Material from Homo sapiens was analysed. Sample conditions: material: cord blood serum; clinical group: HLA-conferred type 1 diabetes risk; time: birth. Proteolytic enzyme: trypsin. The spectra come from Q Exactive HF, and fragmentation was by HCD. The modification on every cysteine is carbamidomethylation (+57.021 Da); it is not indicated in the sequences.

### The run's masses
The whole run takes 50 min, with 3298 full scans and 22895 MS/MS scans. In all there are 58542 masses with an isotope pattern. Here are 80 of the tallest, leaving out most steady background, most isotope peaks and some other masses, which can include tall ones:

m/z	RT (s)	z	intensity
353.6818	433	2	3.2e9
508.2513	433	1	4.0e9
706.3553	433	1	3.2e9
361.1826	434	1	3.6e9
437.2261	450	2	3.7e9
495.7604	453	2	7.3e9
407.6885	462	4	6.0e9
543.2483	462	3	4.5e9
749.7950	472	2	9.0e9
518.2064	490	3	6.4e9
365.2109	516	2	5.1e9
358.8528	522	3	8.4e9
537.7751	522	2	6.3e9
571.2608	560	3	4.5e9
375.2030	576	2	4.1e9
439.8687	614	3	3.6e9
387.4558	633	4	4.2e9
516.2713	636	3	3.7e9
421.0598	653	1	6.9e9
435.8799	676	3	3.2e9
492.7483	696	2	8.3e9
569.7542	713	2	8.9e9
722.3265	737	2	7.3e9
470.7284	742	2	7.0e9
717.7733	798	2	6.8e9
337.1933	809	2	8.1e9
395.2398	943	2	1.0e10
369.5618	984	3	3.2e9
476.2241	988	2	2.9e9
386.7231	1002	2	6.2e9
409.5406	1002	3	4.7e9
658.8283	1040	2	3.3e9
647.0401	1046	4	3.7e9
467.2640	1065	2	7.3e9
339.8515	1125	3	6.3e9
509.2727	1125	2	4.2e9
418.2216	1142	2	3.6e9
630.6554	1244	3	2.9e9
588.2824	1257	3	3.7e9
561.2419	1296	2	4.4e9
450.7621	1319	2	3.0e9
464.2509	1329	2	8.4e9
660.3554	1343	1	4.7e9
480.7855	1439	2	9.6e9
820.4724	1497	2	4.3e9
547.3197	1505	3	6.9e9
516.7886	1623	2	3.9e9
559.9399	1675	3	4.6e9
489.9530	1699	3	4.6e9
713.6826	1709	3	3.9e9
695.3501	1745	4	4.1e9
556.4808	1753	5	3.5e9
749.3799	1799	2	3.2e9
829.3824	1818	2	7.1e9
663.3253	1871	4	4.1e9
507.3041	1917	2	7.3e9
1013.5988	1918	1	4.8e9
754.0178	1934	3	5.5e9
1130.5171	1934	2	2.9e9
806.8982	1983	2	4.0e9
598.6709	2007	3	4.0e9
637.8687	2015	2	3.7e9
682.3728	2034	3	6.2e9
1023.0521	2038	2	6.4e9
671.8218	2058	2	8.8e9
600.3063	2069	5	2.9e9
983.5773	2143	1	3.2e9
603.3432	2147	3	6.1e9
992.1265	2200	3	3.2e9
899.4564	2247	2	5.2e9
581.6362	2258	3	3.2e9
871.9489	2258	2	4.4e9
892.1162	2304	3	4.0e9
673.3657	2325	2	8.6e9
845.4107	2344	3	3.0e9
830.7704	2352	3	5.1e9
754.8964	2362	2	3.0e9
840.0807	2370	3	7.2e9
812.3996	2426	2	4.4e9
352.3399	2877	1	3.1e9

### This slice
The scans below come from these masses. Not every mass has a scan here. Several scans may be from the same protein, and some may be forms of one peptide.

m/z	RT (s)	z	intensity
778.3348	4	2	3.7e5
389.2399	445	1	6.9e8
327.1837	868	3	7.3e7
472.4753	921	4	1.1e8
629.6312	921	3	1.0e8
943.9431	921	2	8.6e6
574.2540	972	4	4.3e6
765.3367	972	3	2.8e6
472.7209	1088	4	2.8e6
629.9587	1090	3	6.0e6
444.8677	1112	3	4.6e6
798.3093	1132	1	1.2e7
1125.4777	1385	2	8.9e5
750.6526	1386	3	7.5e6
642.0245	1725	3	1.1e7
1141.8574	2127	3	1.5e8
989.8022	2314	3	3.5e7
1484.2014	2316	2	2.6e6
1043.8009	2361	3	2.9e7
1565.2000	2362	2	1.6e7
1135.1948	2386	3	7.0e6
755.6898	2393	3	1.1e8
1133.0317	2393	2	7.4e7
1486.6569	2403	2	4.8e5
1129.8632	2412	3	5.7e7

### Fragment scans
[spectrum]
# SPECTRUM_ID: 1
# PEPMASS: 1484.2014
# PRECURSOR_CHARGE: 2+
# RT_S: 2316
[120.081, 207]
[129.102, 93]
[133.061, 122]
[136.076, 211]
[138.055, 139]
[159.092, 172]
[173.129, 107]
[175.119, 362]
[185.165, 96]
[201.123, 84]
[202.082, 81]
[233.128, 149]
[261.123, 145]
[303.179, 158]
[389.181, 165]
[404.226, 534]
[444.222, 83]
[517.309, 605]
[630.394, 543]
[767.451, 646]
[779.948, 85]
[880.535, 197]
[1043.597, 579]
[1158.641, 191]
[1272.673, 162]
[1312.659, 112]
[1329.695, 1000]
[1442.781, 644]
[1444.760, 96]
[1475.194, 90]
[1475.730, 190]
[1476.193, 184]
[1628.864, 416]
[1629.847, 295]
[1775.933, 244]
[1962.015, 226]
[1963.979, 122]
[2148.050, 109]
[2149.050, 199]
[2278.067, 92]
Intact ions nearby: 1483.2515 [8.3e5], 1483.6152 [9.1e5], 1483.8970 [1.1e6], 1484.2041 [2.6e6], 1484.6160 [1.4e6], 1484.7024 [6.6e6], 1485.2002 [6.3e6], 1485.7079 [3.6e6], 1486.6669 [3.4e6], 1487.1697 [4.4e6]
Top hit: GFGSLNDEGEGEFWLGNDYLHLLTQR - 99%
Protein: Fibrinogen alpha chain (FGA, P02671)
Peak assignments: 1329.695: y(11), 767.451: y(6), 1442.781: y(12), 517.309: y(4), 1043.597: y(8), 630.394: y(5), 404.226: y(3), 1628.864: y(13), 175.119: y(1), 1775.933: y(14), 1962.015: y(16), 136.076: imm. Y, 120.081: imm. F, 2149.050: y(18) M+1, 880.535: y(7), 1158.641: y(9), 159.092: imm. W, 1272.673: y(10), 303.179: y(2), 1312.659: y(11)-NH3, 2148.050: y(18), 173.129: internal SL-CO, 1475.194: p-H2O^2+, 201.123: internal SL, 444.222: b(5)-H2O

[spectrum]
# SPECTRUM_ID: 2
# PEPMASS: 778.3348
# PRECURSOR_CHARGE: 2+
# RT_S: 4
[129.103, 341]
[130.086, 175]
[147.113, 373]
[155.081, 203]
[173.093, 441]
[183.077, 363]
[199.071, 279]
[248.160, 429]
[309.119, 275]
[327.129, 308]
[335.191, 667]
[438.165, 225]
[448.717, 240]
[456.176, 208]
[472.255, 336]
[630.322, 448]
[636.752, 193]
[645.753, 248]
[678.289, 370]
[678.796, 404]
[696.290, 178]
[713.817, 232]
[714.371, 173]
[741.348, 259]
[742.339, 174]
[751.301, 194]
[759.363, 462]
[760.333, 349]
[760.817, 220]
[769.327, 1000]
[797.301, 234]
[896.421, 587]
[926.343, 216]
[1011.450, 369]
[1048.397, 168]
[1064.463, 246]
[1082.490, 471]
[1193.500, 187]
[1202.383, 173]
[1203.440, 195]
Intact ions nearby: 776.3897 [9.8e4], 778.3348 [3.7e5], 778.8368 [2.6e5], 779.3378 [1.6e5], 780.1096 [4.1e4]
Top hit: EAGSEADHEGTHSTK - 99%
Protein: Fibrinogen alpha chain (FGA, P02671)
Peak assignments: 769.327: p-H2O^2+, 335.191: y(3), 896.421: y(8), 1082.490: y(10), 759.363: y(7), 630.322: y(6), 173.093: a(2), 248.160: y(2), 678.796: y(13)^2+ M+1, 147.113: y(1), 678.289: y(13)^2+, 1011.450: y(9), 183.077: b(2)-H2O, 129.103: y(1)-H2O, 472.255: y(4), 327.129: b(4)-H2O, 741.348: y(7)-H2O, 645.753: b(13)-H2O^2+, 1064.463: y(10)-H2O, 448.717: y(8)^2+, 797.301: b(8), 713.817: y(14)^2+, 926.343: b(9), 456.176: b(5)-H2O, 1193.500: y(11)-H2O, 696.290: b(14)-H2O^2+, 130.086: y(1)-NH3, 742.339: y(7)-NH3

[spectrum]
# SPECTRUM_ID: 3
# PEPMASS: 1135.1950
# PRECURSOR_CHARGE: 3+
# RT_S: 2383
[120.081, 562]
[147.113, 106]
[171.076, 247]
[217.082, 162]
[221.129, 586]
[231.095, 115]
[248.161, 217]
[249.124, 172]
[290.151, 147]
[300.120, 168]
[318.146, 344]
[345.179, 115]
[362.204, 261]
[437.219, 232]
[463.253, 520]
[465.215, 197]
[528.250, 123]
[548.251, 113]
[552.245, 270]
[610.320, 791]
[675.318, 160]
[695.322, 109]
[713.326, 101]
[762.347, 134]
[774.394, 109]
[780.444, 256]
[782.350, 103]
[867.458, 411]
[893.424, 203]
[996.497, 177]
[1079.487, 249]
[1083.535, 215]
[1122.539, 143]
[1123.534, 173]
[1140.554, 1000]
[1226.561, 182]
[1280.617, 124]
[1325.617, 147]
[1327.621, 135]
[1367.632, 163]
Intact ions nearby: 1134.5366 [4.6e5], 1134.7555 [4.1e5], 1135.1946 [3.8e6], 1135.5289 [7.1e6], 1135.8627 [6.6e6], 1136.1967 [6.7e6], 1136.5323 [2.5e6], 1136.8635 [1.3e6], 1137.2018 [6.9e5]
Top hit: TFP(+15.99)GFFSPMLGEFVSETESR(+0.98)GSESGIFTNTK - 40%; alternatively none of these - 60%
Protein: Fibrinogen alpha chain (FGA, P02671), if the peptide is right
Peak assignments: 1140.554: y(11), 610.320: y(5), 221.129: a(2), 120.081: imm. F, 463.253: y(4), 867.458: y(8), 318.146: internal FP(+15.99)G, 552.245: internal P(+15.99)GFFS, 362.204: y(3), 171.076: internal P(+15.99)G, 248.161: y(2), 1083.535: y(10), 465.215: internal FP(+15.99)GF, 996.497: y(9), 1123.534: b(10)-H2O, 249.124: b(2), 1367.632: y(13)-NH3, 217.082: internal SE, 675.318: internal PMLGEF, 1122.539: y(11)-H2O, 1327.621: b(12), 1280.617: y(12)-NH3, 528.250: internal PMLGE, 345.179: y(3)-NH3, 548.251: b(5)-H2O, 695.322: b(6)-H2O, 147.113: y(1), 782.350: b(7)-H2O, 713.326: b(6)

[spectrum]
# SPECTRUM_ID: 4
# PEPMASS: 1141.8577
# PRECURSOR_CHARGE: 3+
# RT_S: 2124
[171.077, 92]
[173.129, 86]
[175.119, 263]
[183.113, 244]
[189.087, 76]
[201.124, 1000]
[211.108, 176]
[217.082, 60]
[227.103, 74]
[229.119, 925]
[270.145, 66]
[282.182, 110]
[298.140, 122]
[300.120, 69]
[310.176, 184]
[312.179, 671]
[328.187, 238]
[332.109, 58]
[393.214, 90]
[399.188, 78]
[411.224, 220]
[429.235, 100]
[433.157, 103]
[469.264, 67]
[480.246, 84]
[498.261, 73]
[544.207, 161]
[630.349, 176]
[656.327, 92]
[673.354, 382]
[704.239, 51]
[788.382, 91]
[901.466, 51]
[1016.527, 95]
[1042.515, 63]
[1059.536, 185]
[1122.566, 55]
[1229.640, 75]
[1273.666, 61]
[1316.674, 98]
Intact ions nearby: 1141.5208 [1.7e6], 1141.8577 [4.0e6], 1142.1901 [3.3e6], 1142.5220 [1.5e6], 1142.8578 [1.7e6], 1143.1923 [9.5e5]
Top hit: EVVTSEDGSDCPEAMDLGTLSGIGTLDGFRHR with an M+2 precursor - 60%; alternatively none of these - 40%
Protein: Fibrinogen alpha chain (FGA, P02671), if the peptide is right
Peak assignments: 201.124: a(2), 229.119: b(2), 312.179: y(2), 175.119: y(1), 328.187: b(3), 411.224: b(4)-H2O, 310.176: b(3)-H2O, 211.108: b(2)-H2O, 544.207: internal PEAMD, 298.140: internal PEA, 433.157: internal TSED, 429.235: b(4), 171.077: internal TS-H2O, 189.087: internal TS, 227.103: internal PE, 498.261: b(5)-H2O, 217.082: internal SE, 332.109: internal SED

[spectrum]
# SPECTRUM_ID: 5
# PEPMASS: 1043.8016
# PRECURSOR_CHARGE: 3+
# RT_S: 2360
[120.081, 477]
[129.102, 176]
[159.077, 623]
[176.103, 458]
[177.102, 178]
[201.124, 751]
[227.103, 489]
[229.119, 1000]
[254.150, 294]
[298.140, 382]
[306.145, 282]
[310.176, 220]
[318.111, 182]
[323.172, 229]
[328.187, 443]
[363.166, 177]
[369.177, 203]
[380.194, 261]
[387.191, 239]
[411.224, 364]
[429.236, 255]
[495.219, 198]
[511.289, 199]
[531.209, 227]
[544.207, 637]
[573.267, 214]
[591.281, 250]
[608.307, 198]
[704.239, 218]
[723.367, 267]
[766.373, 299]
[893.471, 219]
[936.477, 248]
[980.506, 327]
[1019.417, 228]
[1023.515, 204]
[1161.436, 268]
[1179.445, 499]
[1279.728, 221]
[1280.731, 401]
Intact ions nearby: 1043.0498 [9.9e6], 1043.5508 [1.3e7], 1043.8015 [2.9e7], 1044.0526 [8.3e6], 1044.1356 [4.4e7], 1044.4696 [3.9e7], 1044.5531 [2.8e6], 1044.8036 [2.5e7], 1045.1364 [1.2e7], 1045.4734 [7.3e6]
Top hit: EVVTSEDGSDCPEAMDLGTLSGIGTLDGFR(+0.98) - 40%; alternatively none of these - 60%
Protein: Fibrinogen alpha chain (FGA, P02671), if the peptide is right
Peak assignments: 229.119: b(2), 201.124: a(2), 544.207: internal PEAMD, 159.077: y(1)-NH3, 1179.445: b(11), 227.103: internal PE, 120.081: imm. F, 176.103: y(1), 328.187: b(3), 298.140: internal PEA, 411.224: b(4)-H2O, 766.373: y(7), 306.145: y(2)-NH3, 1161.436: b(11)-H2O, 380.194: y(3), 429.236: b(4), 591.281: y(5)-NH3, 936.477: y(9), 387.191: internal DLGT, 323.172: y(2), 1019.417: b(10), 310.176: b(3)-H2O, 1023.515: y(10), 608.307: y(5), 495.219: y(4), 318.111: internal AMD, 363.166: y(3)-NH3

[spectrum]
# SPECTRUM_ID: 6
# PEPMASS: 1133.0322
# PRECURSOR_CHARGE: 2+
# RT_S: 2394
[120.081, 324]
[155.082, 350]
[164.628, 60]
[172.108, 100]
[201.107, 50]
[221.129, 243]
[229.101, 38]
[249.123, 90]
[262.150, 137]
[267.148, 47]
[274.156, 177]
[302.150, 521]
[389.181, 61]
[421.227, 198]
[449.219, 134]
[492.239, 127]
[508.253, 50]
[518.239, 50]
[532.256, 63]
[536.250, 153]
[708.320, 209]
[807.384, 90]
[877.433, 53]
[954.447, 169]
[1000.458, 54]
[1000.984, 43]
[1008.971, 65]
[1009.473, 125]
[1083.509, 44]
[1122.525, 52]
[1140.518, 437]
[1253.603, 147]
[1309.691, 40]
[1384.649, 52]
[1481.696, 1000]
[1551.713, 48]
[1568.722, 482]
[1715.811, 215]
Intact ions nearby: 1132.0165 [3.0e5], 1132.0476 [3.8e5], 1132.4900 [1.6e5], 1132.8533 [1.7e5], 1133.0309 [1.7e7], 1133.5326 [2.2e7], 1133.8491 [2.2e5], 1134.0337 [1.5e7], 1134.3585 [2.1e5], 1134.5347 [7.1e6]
Top hit: TFPGFFSPMLGEFVSETESR - 99%
Protein: Fibrinogen alpha chain (FGA, P02671)
Peak assignments: 1481.696: y(13), 302.150: internal FPG, 1568.722: y(14), 1140.518: y(10), 155.082: internal PG, 120.081: imm. F, 221.129: a(2), 1715.811: y(15), 708.320: y(6), 954.447: y(8), 536.250: internal PGFFS, 1253.603: y(11), 262.150: y(2), 449.219: internal FPGF, 492.239: y(4), 1009.473: y(18)^2+ M+1, 807.384: y(7), 249.123: b(2), 1008.971: y(18)^2+, 532.256: b(5)-H2O, 1000.458: y(18)-NH3^2+, 1122.525: y(10)-H2O, 1384.649: y(12), 201.107: internal PM-CO, 1551.713: y(14)-NH3, 1083.509: y(9), 229.101: internal PM

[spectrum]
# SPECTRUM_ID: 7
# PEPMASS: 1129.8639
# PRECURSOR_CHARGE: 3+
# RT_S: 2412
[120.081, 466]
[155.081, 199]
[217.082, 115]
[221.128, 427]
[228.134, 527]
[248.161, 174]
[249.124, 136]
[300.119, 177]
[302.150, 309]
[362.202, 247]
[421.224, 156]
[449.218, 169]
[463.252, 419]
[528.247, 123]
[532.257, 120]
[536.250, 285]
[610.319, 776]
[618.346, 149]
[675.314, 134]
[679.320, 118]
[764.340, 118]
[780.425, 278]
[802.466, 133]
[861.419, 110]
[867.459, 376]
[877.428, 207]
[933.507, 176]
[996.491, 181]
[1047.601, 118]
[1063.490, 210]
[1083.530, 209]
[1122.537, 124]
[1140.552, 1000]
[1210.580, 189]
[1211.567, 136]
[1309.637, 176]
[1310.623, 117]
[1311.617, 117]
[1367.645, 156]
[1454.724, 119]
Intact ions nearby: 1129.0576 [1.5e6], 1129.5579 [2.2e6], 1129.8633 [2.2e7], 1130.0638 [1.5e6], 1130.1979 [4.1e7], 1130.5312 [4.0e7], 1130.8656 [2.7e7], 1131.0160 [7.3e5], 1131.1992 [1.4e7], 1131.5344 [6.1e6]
Top hit: TFPGFFSPMLGEFVSETESR(+0.98)GSESGIFTNTK - 40%; alternatively none of these - 60%
Protein: Fibrinogen alpha chain (FGA, P02671), if the peptide is right
Peak assignments: 1140.552: y(11), 610.319: y(5), 120.081: imm. F, 221.128: a(2), 463.252: y(4), 867.459: y(8), 302.150: internal FPG, 536.250: internal PGFFS, 780.425: y(7), 362.202: y(3), 1083.530: y(10), 155.081: internal PG, 996.491: y(9), 248.161: y(2), 449.218: internal FPGF, 1367.645: y(13)-NH3, 249.124: b(2), 675.314: internal PMLGEF, 1122.537: y(11)-H2O, 528.247: internal PMLGE, 532.257: b(5)-H2O, 679.320: b(6)-H2O, 1311.617: b(12), 217.082: internal SE

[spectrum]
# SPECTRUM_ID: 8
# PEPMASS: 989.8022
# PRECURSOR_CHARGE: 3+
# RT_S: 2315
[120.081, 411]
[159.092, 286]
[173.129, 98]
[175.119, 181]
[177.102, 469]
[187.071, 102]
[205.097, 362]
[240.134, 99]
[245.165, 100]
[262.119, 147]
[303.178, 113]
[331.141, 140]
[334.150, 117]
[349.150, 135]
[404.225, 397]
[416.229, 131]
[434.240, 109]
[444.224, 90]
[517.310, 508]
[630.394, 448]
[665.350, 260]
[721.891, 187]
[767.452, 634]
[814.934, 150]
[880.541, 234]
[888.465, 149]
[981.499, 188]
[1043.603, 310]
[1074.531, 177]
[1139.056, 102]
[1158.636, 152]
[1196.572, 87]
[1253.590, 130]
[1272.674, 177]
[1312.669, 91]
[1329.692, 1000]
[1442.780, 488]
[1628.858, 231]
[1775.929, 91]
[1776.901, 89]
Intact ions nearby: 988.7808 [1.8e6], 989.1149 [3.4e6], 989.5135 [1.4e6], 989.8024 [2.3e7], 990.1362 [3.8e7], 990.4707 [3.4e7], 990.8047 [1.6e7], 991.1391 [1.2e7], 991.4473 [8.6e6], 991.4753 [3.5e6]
The same neutral mass as scan 1, at another charge and at about the same time. Shared peaks include that scan's y(7), y(8), y(9), y(10), y(11), y(12), y(13) and y(14).
Top hit: GFGSLNDEGEGEFWLGNDYLHLLTQR - 99%
Protein: Fibrinogen alpha chain (FGA, P02671)
Peak assignments: 1329.692: y(11), 767.452: y(6), 517.310: y(4), 1442.780: y(12), 177.102: a(2), 630.394: y(5), 120.081: imm. F, 404.225: y(3), 205.097: b(2), 1043.603: y(8), 159.092: imm. W, 665.350: y(11)^2+, 880.541: y(7), 1628.858: y(13), 981.499: y(16)^2+, 721.891: y(12)^2+, 175.119: y(1), 1272.674: y(10), 1074.531: y(18)^2+, 1158.636: y(9), 814.934: y(13)^2+, 888.465: y(14)^2+, 262.119: b(3), 331.141: b(4)-H2O, 349.150: b(4), 1253.590: y(21)^2+, 303.178: y(2), 1139.056: y(19)^2+, 187.071: internal EG, 1775.929: y(14), 1312.669: y(11)-NH3, 444.224: b(5)-H2O, 1196.572: y(20)^2+

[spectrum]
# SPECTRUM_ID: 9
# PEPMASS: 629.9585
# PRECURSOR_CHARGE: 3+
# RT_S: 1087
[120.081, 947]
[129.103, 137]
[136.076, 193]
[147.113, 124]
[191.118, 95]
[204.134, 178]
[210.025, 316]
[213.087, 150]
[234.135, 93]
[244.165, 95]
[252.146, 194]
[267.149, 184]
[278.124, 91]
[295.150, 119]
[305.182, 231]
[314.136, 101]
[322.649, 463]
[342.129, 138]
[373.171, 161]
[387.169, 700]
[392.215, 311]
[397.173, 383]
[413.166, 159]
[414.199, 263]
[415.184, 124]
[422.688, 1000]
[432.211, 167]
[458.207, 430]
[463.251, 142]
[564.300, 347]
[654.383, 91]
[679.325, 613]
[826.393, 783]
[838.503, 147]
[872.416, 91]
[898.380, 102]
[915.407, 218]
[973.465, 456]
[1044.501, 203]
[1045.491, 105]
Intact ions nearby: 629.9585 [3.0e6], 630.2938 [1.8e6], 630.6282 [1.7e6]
Top hit: HR(+0.98)HPDEAAFFDTASTGK - 90%
Protein: Fibrinogen alpha chain (FGA, P02671)
Peak assignments: 422.688: b(7)^2+, 120.081: imm. F, 826.393: y(8), 387.169: b(6)^2+, 679.325: y(7), 322.649: b(5)^2+, 973.465: y(9), 458.207: b(8)^2+, 564.300: y(6), 392.215: y(4), 414.199: b(3)-H2O, 305.182: y(3), 915.407: b(8), 1044.501: y(10), 204.134: y(2), 432.211: b(3), 413.166: internal PDEA, 213.087: internal PD, 463.251: y(5), 342.129: internal PDE, 129.103: y(1)-H2O, 147.113: y(1), 415.184: b(3)-NH3, 295.150: b(2), 898.380: b(8)-NH3, 314.136: b(5)-NH3^2+, 278.124: b(2)-NH3

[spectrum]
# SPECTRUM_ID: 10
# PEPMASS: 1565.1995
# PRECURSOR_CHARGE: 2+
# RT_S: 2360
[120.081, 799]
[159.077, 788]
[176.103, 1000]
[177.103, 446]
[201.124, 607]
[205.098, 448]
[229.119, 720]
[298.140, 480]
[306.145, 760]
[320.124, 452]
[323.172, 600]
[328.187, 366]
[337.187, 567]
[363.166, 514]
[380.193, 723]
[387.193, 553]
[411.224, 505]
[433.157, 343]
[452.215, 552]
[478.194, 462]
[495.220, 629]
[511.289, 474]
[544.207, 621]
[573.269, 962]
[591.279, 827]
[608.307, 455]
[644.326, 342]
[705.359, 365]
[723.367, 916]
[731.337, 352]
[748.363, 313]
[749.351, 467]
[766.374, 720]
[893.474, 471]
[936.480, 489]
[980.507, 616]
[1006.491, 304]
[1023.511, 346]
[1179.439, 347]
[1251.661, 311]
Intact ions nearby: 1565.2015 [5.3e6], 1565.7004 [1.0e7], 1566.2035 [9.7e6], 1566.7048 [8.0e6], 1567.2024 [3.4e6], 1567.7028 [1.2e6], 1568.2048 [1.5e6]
Top hit: EVVTSEDGSDCPEAMDLGTLSGIGTLDGFR(+0.98) - 40%; alternatively none of these - 60%
Protein: Fibrinogen alpha chain (FGA, P02671), if the peptide is right
Peak assignments: 176.103: y(1), 591.279: y(5)-NH3, 120.081: imm. F, 159.077: y(1)-NH3, 306.145: y(2)-NH3, 380.193: y(3), 229.119: b(2), 766.374: y(7), 495.220: y(4), 544.207: internal PEAMD, 201.124: a(2), 323.172: y(2), 363.166: y(3)-NH3, 411.224: b(4)-H2O, 936.480: y(9), 298.140: internal PEA, 749.351: y(7)-NH3, 478.194: y(4)-NH3, 608.307: y(5), 320.124: internal DGF, 205.098: internal GF, 177.103: internal GF-CO, 328.187: b(3), 1179.439: b(11), 1023.511: y(10), 433.157: internal TSED, 748.363: y(7)-H2O, 1006.491: y(10)-NH3

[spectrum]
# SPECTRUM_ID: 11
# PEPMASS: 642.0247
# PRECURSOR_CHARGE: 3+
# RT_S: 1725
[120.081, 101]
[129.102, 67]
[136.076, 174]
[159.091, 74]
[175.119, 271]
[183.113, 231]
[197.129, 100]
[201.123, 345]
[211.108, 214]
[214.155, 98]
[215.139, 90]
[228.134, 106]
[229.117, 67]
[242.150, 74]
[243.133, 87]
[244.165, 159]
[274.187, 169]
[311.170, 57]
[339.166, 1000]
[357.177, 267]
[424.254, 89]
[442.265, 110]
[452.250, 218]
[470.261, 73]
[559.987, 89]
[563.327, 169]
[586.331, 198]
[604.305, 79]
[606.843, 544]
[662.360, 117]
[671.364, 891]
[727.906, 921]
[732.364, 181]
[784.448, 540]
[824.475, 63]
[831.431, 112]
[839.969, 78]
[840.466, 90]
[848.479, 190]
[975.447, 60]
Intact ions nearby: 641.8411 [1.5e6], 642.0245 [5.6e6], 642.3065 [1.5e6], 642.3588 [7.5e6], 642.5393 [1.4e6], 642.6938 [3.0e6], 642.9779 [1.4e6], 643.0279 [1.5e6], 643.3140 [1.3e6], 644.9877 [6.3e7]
Top hit: EVQLVE(+14.02)TGGGLIQPGGSLR - 30%; alternatively none of these - 70%
Protein: Immunoglobulin alpha-2 heavy chain (P0DOX2) (or a close relative), if the peptide is right
Peak assignments: 339.166: b(3)-H2O, 727.906: y(15)^2+, 606.843: y(13)^2+, 784.448: y(16)^2+, 201.123: a(2), 175.119: y(1), 357.177: b(3), 452.250: b(4)-H2O, 211.108: b(2)-H2O, 586.331: y(6), 848.479: y(17)^2+, 442.265: a(4), 228.134: internal VQ, 214.155: internal QL-CO, 215.139: internal VE(+14.02)-CO, 840.466: y(17)-NH3^2+ M+1, 243.133: internal VE(+14.02), 839.969: y(17)-NH3^2+, 242.150: internal QL, 470.261: b(4), 229.117: b(2)

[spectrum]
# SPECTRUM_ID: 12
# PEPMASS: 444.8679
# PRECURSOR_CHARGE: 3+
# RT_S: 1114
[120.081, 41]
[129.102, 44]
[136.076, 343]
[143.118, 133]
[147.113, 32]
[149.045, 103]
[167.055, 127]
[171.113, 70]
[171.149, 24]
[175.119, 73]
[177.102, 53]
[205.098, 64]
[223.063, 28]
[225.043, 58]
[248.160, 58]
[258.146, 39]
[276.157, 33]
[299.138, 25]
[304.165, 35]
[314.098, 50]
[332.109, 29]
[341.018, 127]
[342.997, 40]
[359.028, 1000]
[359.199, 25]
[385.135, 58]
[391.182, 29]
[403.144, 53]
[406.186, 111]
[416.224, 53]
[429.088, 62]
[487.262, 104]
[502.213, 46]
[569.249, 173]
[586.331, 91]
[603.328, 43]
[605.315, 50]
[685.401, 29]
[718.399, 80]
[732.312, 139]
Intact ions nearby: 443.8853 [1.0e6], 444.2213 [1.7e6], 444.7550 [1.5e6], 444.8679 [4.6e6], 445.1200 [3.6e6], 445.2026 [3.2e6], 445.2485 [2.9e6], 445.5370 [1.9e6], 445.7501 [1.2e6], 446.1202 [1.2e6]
Top hit: AED(+14.02)TAVYYCAR - 40%; alternatively AE(+14.02)DTAVYYCAR - 35%; alternatively AEDTAIYYCAR - 10%; alternatively none of these - 15%
Protein: Immunoglobulin alpha-2 heavy chain (P0DOX2) (or a close relative), if the peptide is right
Peak assignments (top candidate): 136.076: imm. Y, 569.249: y(4), 732.312: y(5), 406.186: y(3), 175.119: y(1), 502.213: b(5)

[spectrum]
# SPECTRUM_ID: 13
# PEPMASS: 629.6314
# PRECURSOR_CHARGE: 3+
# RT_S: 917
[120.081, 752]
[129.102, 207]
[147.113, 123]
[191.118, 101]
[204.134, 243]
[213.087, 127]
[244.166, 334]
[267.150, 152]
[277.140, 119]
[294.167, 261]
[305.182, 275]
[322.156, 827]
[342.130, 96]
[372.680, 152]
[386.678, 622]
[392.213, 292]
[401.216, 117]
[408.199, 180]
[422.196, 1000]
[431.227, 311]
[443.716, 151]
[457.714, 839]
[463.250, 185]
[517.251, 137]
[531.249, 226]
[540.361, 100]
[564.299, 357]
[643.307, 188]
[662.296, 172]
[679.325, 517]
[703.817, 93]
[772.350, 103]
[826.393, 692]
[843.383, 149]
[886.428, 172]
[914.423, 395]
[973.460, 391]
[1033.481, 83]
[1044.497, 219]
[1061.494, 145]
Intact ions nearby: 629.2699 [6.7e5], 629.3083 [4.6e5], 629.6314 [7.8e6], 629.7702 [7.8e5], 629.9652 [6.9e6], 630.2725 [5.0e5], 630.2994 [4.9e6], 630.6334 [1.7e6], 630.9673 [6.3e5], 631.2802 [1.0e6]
Relative to scan 9, the neutral mass is about 0.98 Da lighter. Shared peaks include scan 9's y(3), y(4), y(5), y(6), y(7), y(8), y(9) and y(10). Moved by the same mass, divided by the ion's charge: scan 9's b(2) to 294.167, b(3) to 431.227, b(5)^2+ to 322.156, b(6)^2+ to 386.678, b(7)^2+ to 422.196.
Top hit: HRHPDEAAFFDTASTGK - 99%
Protein: Fibrinogen alpha chain (FGA, P02671)
Peak assignments: 422.196: b(7)^2+, 457.714: b(8)^2+, 322.156: b(5)^2+, 120.081: imm. F, 826.393: y(8), 386.678: b(6)^2+, 679.325: y(7), 914.423: b(8), 973.460: y(9), 564.299: y(6), 431.227: b(3), 392.213: y(4), 305.182: y(3), 294.167: b(2), 204.134: y(2), 531.249: b(9)^2+, 1044.497: y(10), 129.102: y(1)-H2O, 643.307: b(5), 463.250: y(5), 662.296: b(11)^2+, 886.428: a(8), 843.383: b(7), 1061.494: b(9), 213.087: internal PD, 147.113: y(1), 277.140: b(2)-NH3, 772.350: b(6), 342.130: internal PDE, 703.817: b(12)-H2O^2+

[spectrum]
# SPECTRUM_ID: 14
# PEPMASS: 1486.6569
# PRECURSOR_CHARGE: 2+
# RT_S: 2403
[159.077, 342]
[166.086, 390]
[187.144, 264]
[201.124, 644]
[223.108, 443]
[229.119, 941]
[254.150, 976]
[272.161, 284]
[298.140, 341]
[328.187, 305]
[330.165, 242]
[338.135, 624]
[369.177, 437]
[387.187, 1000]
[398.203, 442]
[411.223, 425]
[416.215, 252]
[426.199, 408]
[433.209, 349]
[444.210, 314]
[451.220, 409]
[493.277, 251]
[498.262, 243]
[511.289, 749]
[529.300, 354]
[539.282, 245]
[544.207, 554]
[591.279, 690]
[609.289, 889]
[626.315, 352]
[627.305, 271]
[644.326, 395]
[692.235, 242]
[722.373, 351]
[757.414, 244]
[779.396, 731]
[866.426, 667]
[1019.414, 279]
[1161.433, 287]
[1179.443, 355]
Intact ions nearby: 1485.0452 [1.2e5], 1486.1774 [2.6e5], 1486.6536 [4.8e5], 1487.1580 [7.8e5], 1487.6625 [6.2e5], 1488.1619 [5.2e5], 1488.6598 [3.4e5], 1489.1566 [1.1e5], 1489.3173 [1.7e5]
Top hit: EVVTSEDGSDCPEAMDLGTLSGIGTLDGF - 90%
Protein: Fibrinogen alpha chain (FGA, P02671)
Peak assignments: 387.187: internal DLGT, 254.150: internal LGT-H2O, 229.119: b(2), 609.289: y(6), 779.396: y(8), 591.279: y(6)-H2O, 866.426: y(9), 201.124: a(2), 338.135: y(3), 544.207: internal PEAMD, 223.108: y(2), 411.223: b(4)-H2O, 451.220: y(4), 166.086: y(1), 1179.443: b(11), 722.373: y(7), 433.209: y(4)-H2O, 159.077: internal GT, 298.140: internal PEA, 328.187: b(3), 1161.433: b(11)-H2O, 272.161: internal LGT, 1019.414: b(10), 627.305: b(6)-H2O, 498.262: b(5)-H2O, 330.165: internal TLD

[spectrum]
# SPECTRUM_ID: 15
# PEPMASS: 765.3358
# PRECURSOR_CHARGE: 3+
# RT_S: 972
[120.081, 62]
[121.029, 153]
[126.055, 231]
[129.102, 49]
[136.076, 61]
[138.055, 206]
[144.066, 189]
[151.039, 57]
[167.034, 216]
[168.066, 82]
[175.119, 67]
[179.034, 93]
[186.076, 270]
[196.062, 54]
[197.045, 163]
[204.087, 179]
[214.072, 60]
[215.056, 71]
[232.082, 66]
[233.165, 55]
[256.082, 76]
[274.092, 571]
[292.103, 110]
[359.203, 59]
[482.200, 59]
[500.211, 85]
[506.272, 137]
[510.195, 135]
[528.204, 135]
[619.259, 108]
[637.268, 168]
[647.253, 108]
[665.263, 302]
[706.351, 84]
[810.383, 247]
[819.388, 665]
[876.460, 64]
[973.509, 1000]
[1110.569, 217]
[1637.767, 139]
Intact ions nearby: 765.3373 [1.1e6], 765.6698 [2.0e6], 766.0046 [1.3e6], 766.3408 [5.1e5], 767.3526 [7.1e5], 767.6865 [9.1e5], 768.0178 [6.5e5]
Top hit: ESSSHHPGIAEFPSR plus O-linked sugar of composition HexNAc1Hex1NeuAc1 (+656.228 Da), site not determined - 90%
Protein: Fibrinogen alpha chain (FGA, P02671)
Peak assignments: 973.509: y(9), 819.388: Y0^2+, 274.092: ox NeuAc-H2O, 665.263: b(6), 186.076: ox HexNAc-H2O, 1110.569: y(10), 138.055: ox HexNAc fragment, 144.066: ox HexNAc fragment, 204.087: ox HexNAc, 637.268: a(6), 1637.767: Y0, 506.272: y(4), 510.195: b(5)-H2O, 528.204: b(5), 292.103: ox NeuAc, 647.253: b(6)-H2O, 500.211: a(5), 706.351: y(6), 168.066: ox HexNAc-2H2O, 175.119: y(1), 876.460: y(8), 120.081: imm. F, 359.203: y(3)

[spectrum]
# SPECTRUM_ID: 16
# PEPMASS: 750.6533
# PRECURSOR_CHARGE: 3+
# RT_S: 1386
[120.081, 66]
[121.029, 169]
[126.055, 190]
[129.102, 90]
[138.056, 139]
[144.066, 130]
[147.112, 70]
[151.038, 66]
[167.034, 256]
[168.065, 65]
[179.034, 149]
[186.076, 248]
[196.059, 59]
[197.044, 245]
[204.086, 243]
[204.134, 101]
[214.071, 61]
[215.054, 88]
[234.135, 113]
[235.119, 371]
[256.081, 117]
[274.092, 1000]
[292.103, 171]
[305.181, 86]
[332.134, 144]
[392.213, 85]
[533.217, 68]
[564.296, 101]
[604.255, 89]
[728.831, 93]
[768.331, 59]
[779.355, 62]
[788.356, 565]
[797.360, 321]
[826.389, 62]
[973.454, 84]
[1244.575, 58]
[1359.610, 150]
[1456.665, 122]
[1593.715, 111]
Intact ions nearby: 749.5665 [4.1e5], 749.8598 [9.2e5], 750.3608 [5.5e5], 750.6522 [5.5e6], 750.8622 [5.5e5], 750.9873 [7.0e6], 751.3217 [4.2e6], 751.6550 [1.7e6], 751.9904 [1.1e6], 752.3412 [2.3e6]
Top hit: HPDEAAFFDTASTGK with O-linked sugar of composition HexNAc1Hex1NeuAc1 (+656.228 Da) (unlocalised) - 90%
Protein: Fibrinogen alpha chain (FGA, P02671)
Peak assignments: 274.092: ox NeuAc-H2O, 235.119: b(2), 797.360: Y0^2+, 186.076: ox HexNAc-H2O, 204.086: ox HexNAc, 292.103: ox NeuAc, 1359.610: y(13), 332.134: b(3)-H2O, 138.056: ox HexNAc fragment, 144.066: ox HexNAc fragment, 1456.665: y(14), 1593.715: Y0, 564.296: y(6), 204.134: y(2), 728.831: y(14)^2+, 129.102: y(1)-H2O, 305.181: y(3), 392.213: y(4), 973.454: y(9), 147.112: y(1), 120.081: imm. F, 168.065: ox HexNAc-2H2O, 826.389: y(8), 768.331: b(7), 1244.575: y(12)

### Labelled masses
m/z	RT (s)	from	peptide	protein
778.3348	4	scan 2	EAGSEADHEGTHSTK	FGA
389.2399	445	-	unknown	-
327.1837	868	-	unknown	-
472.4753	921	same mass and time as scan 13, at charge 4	HRHPDEAAFFDTASTGK	FGA
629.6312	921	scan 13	HRHPDEAAFFDTASTGK	FGA
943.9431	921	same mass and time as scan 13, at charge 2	HRHPDEAAFFDTASTGK	FGA
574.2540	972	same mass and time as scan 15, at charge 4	ESSSHHPGIAEFPSR, carrying O-linked sugar of composition HexNAc1Hex1NeuAc1 (+656.228 Da) at an undetermined site	FGA
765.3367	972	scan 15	ESSSHHPGIAEFPSR and O-linked sugar of composition HexNAc1Hex1NeuAc1 (+656.228 Da), position not fixed by the fragments	FGA
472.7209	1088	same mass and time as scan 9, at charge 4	HR(+0.98)HPDEAAFFDTASTGK	FGA
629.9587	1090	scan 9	HR(+0.98)HPDEAAFFDTASTGK	FGA
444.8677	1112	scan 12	AED(+14.02)TAVYYCAR (only a guess)	Immunoglobulin alpha-2 heavy chain (P0DOX2) (or a close relative), if the peptide is right
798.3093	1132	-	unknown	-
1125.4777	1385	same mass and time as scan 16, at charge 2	HPDEAAFFDTASTGK + O-linked sugar of composition HexNAc1Hex1NeuAc1 (+656.228 Da) (site open)	FGA
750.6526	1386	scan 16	HPDEAAFFDTASTGK and O-linked sugar of composition HexNAc1Hex1NeuAc1 (+656.228 Da), position not fixed by the fragments	FGA
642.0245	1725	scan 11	EVQLVE(+14.02)TGGGLIQPGGSLR (only a guess)	Immunoglobulin alpha-2 heavy chain (P0DOX2) (or a close relative), if the peptide is right
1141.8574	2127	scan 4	EVVTSEDGSDCPEAMDLGTLSGIGTLDGFRHR with an M+2 precursor (uncertain)	FGA, if the peptide is right
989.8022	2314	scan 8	GFGSLNDEGEGEFWLGNDYLHLLTQR	FGA
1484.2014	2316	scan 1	GFGSLNDEGEGEFWLGNDYLHLLTQR	FGA
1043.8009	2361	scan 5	EVVTSEDGSDCPEAMDLGTLSGIGTLDGFR(+0.98) (only a guess)	FGA, if the peptide is right
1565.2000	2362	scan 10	EVVTSEDGSDCPEAMDLGTLSGIGTLDGFR(+0.98) (only a guess)	FGA, if the peptide is right
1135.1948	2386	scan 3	TFP(+15.99)GFFSPMLGEFVSETESR(+0.98)GSESGIFTNTK (only a guess)	FGA, if the peptide is right
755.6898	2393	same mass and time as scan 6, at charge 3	TFPGFFSPMLGEFVSETESR	FGA
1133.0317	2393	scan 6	TFPGFFSPMLGEFVSETESR	FGA
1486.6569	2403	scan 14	EVVTSEDGSDCPEAMDLGTLSGIGTLDGF	FGA
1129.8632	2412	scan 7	TFPGFFSPMLGEFVSETESR(+0.98)GSESGIFTNTK (only a guess)	FGA, if the peptide is right

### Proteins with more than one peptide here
- Scans 1, 2, 6, 8, 9, 13, 14, 15 and 16: 7 peptides of Fibrinogen alpha chain (FGA, P02671). These scans cover residues 481-509, 511-547, 559-573, 606-620 and 695-720 of its 866 residues. Scans 3, 4, 5, 7 and 10 may belong here too.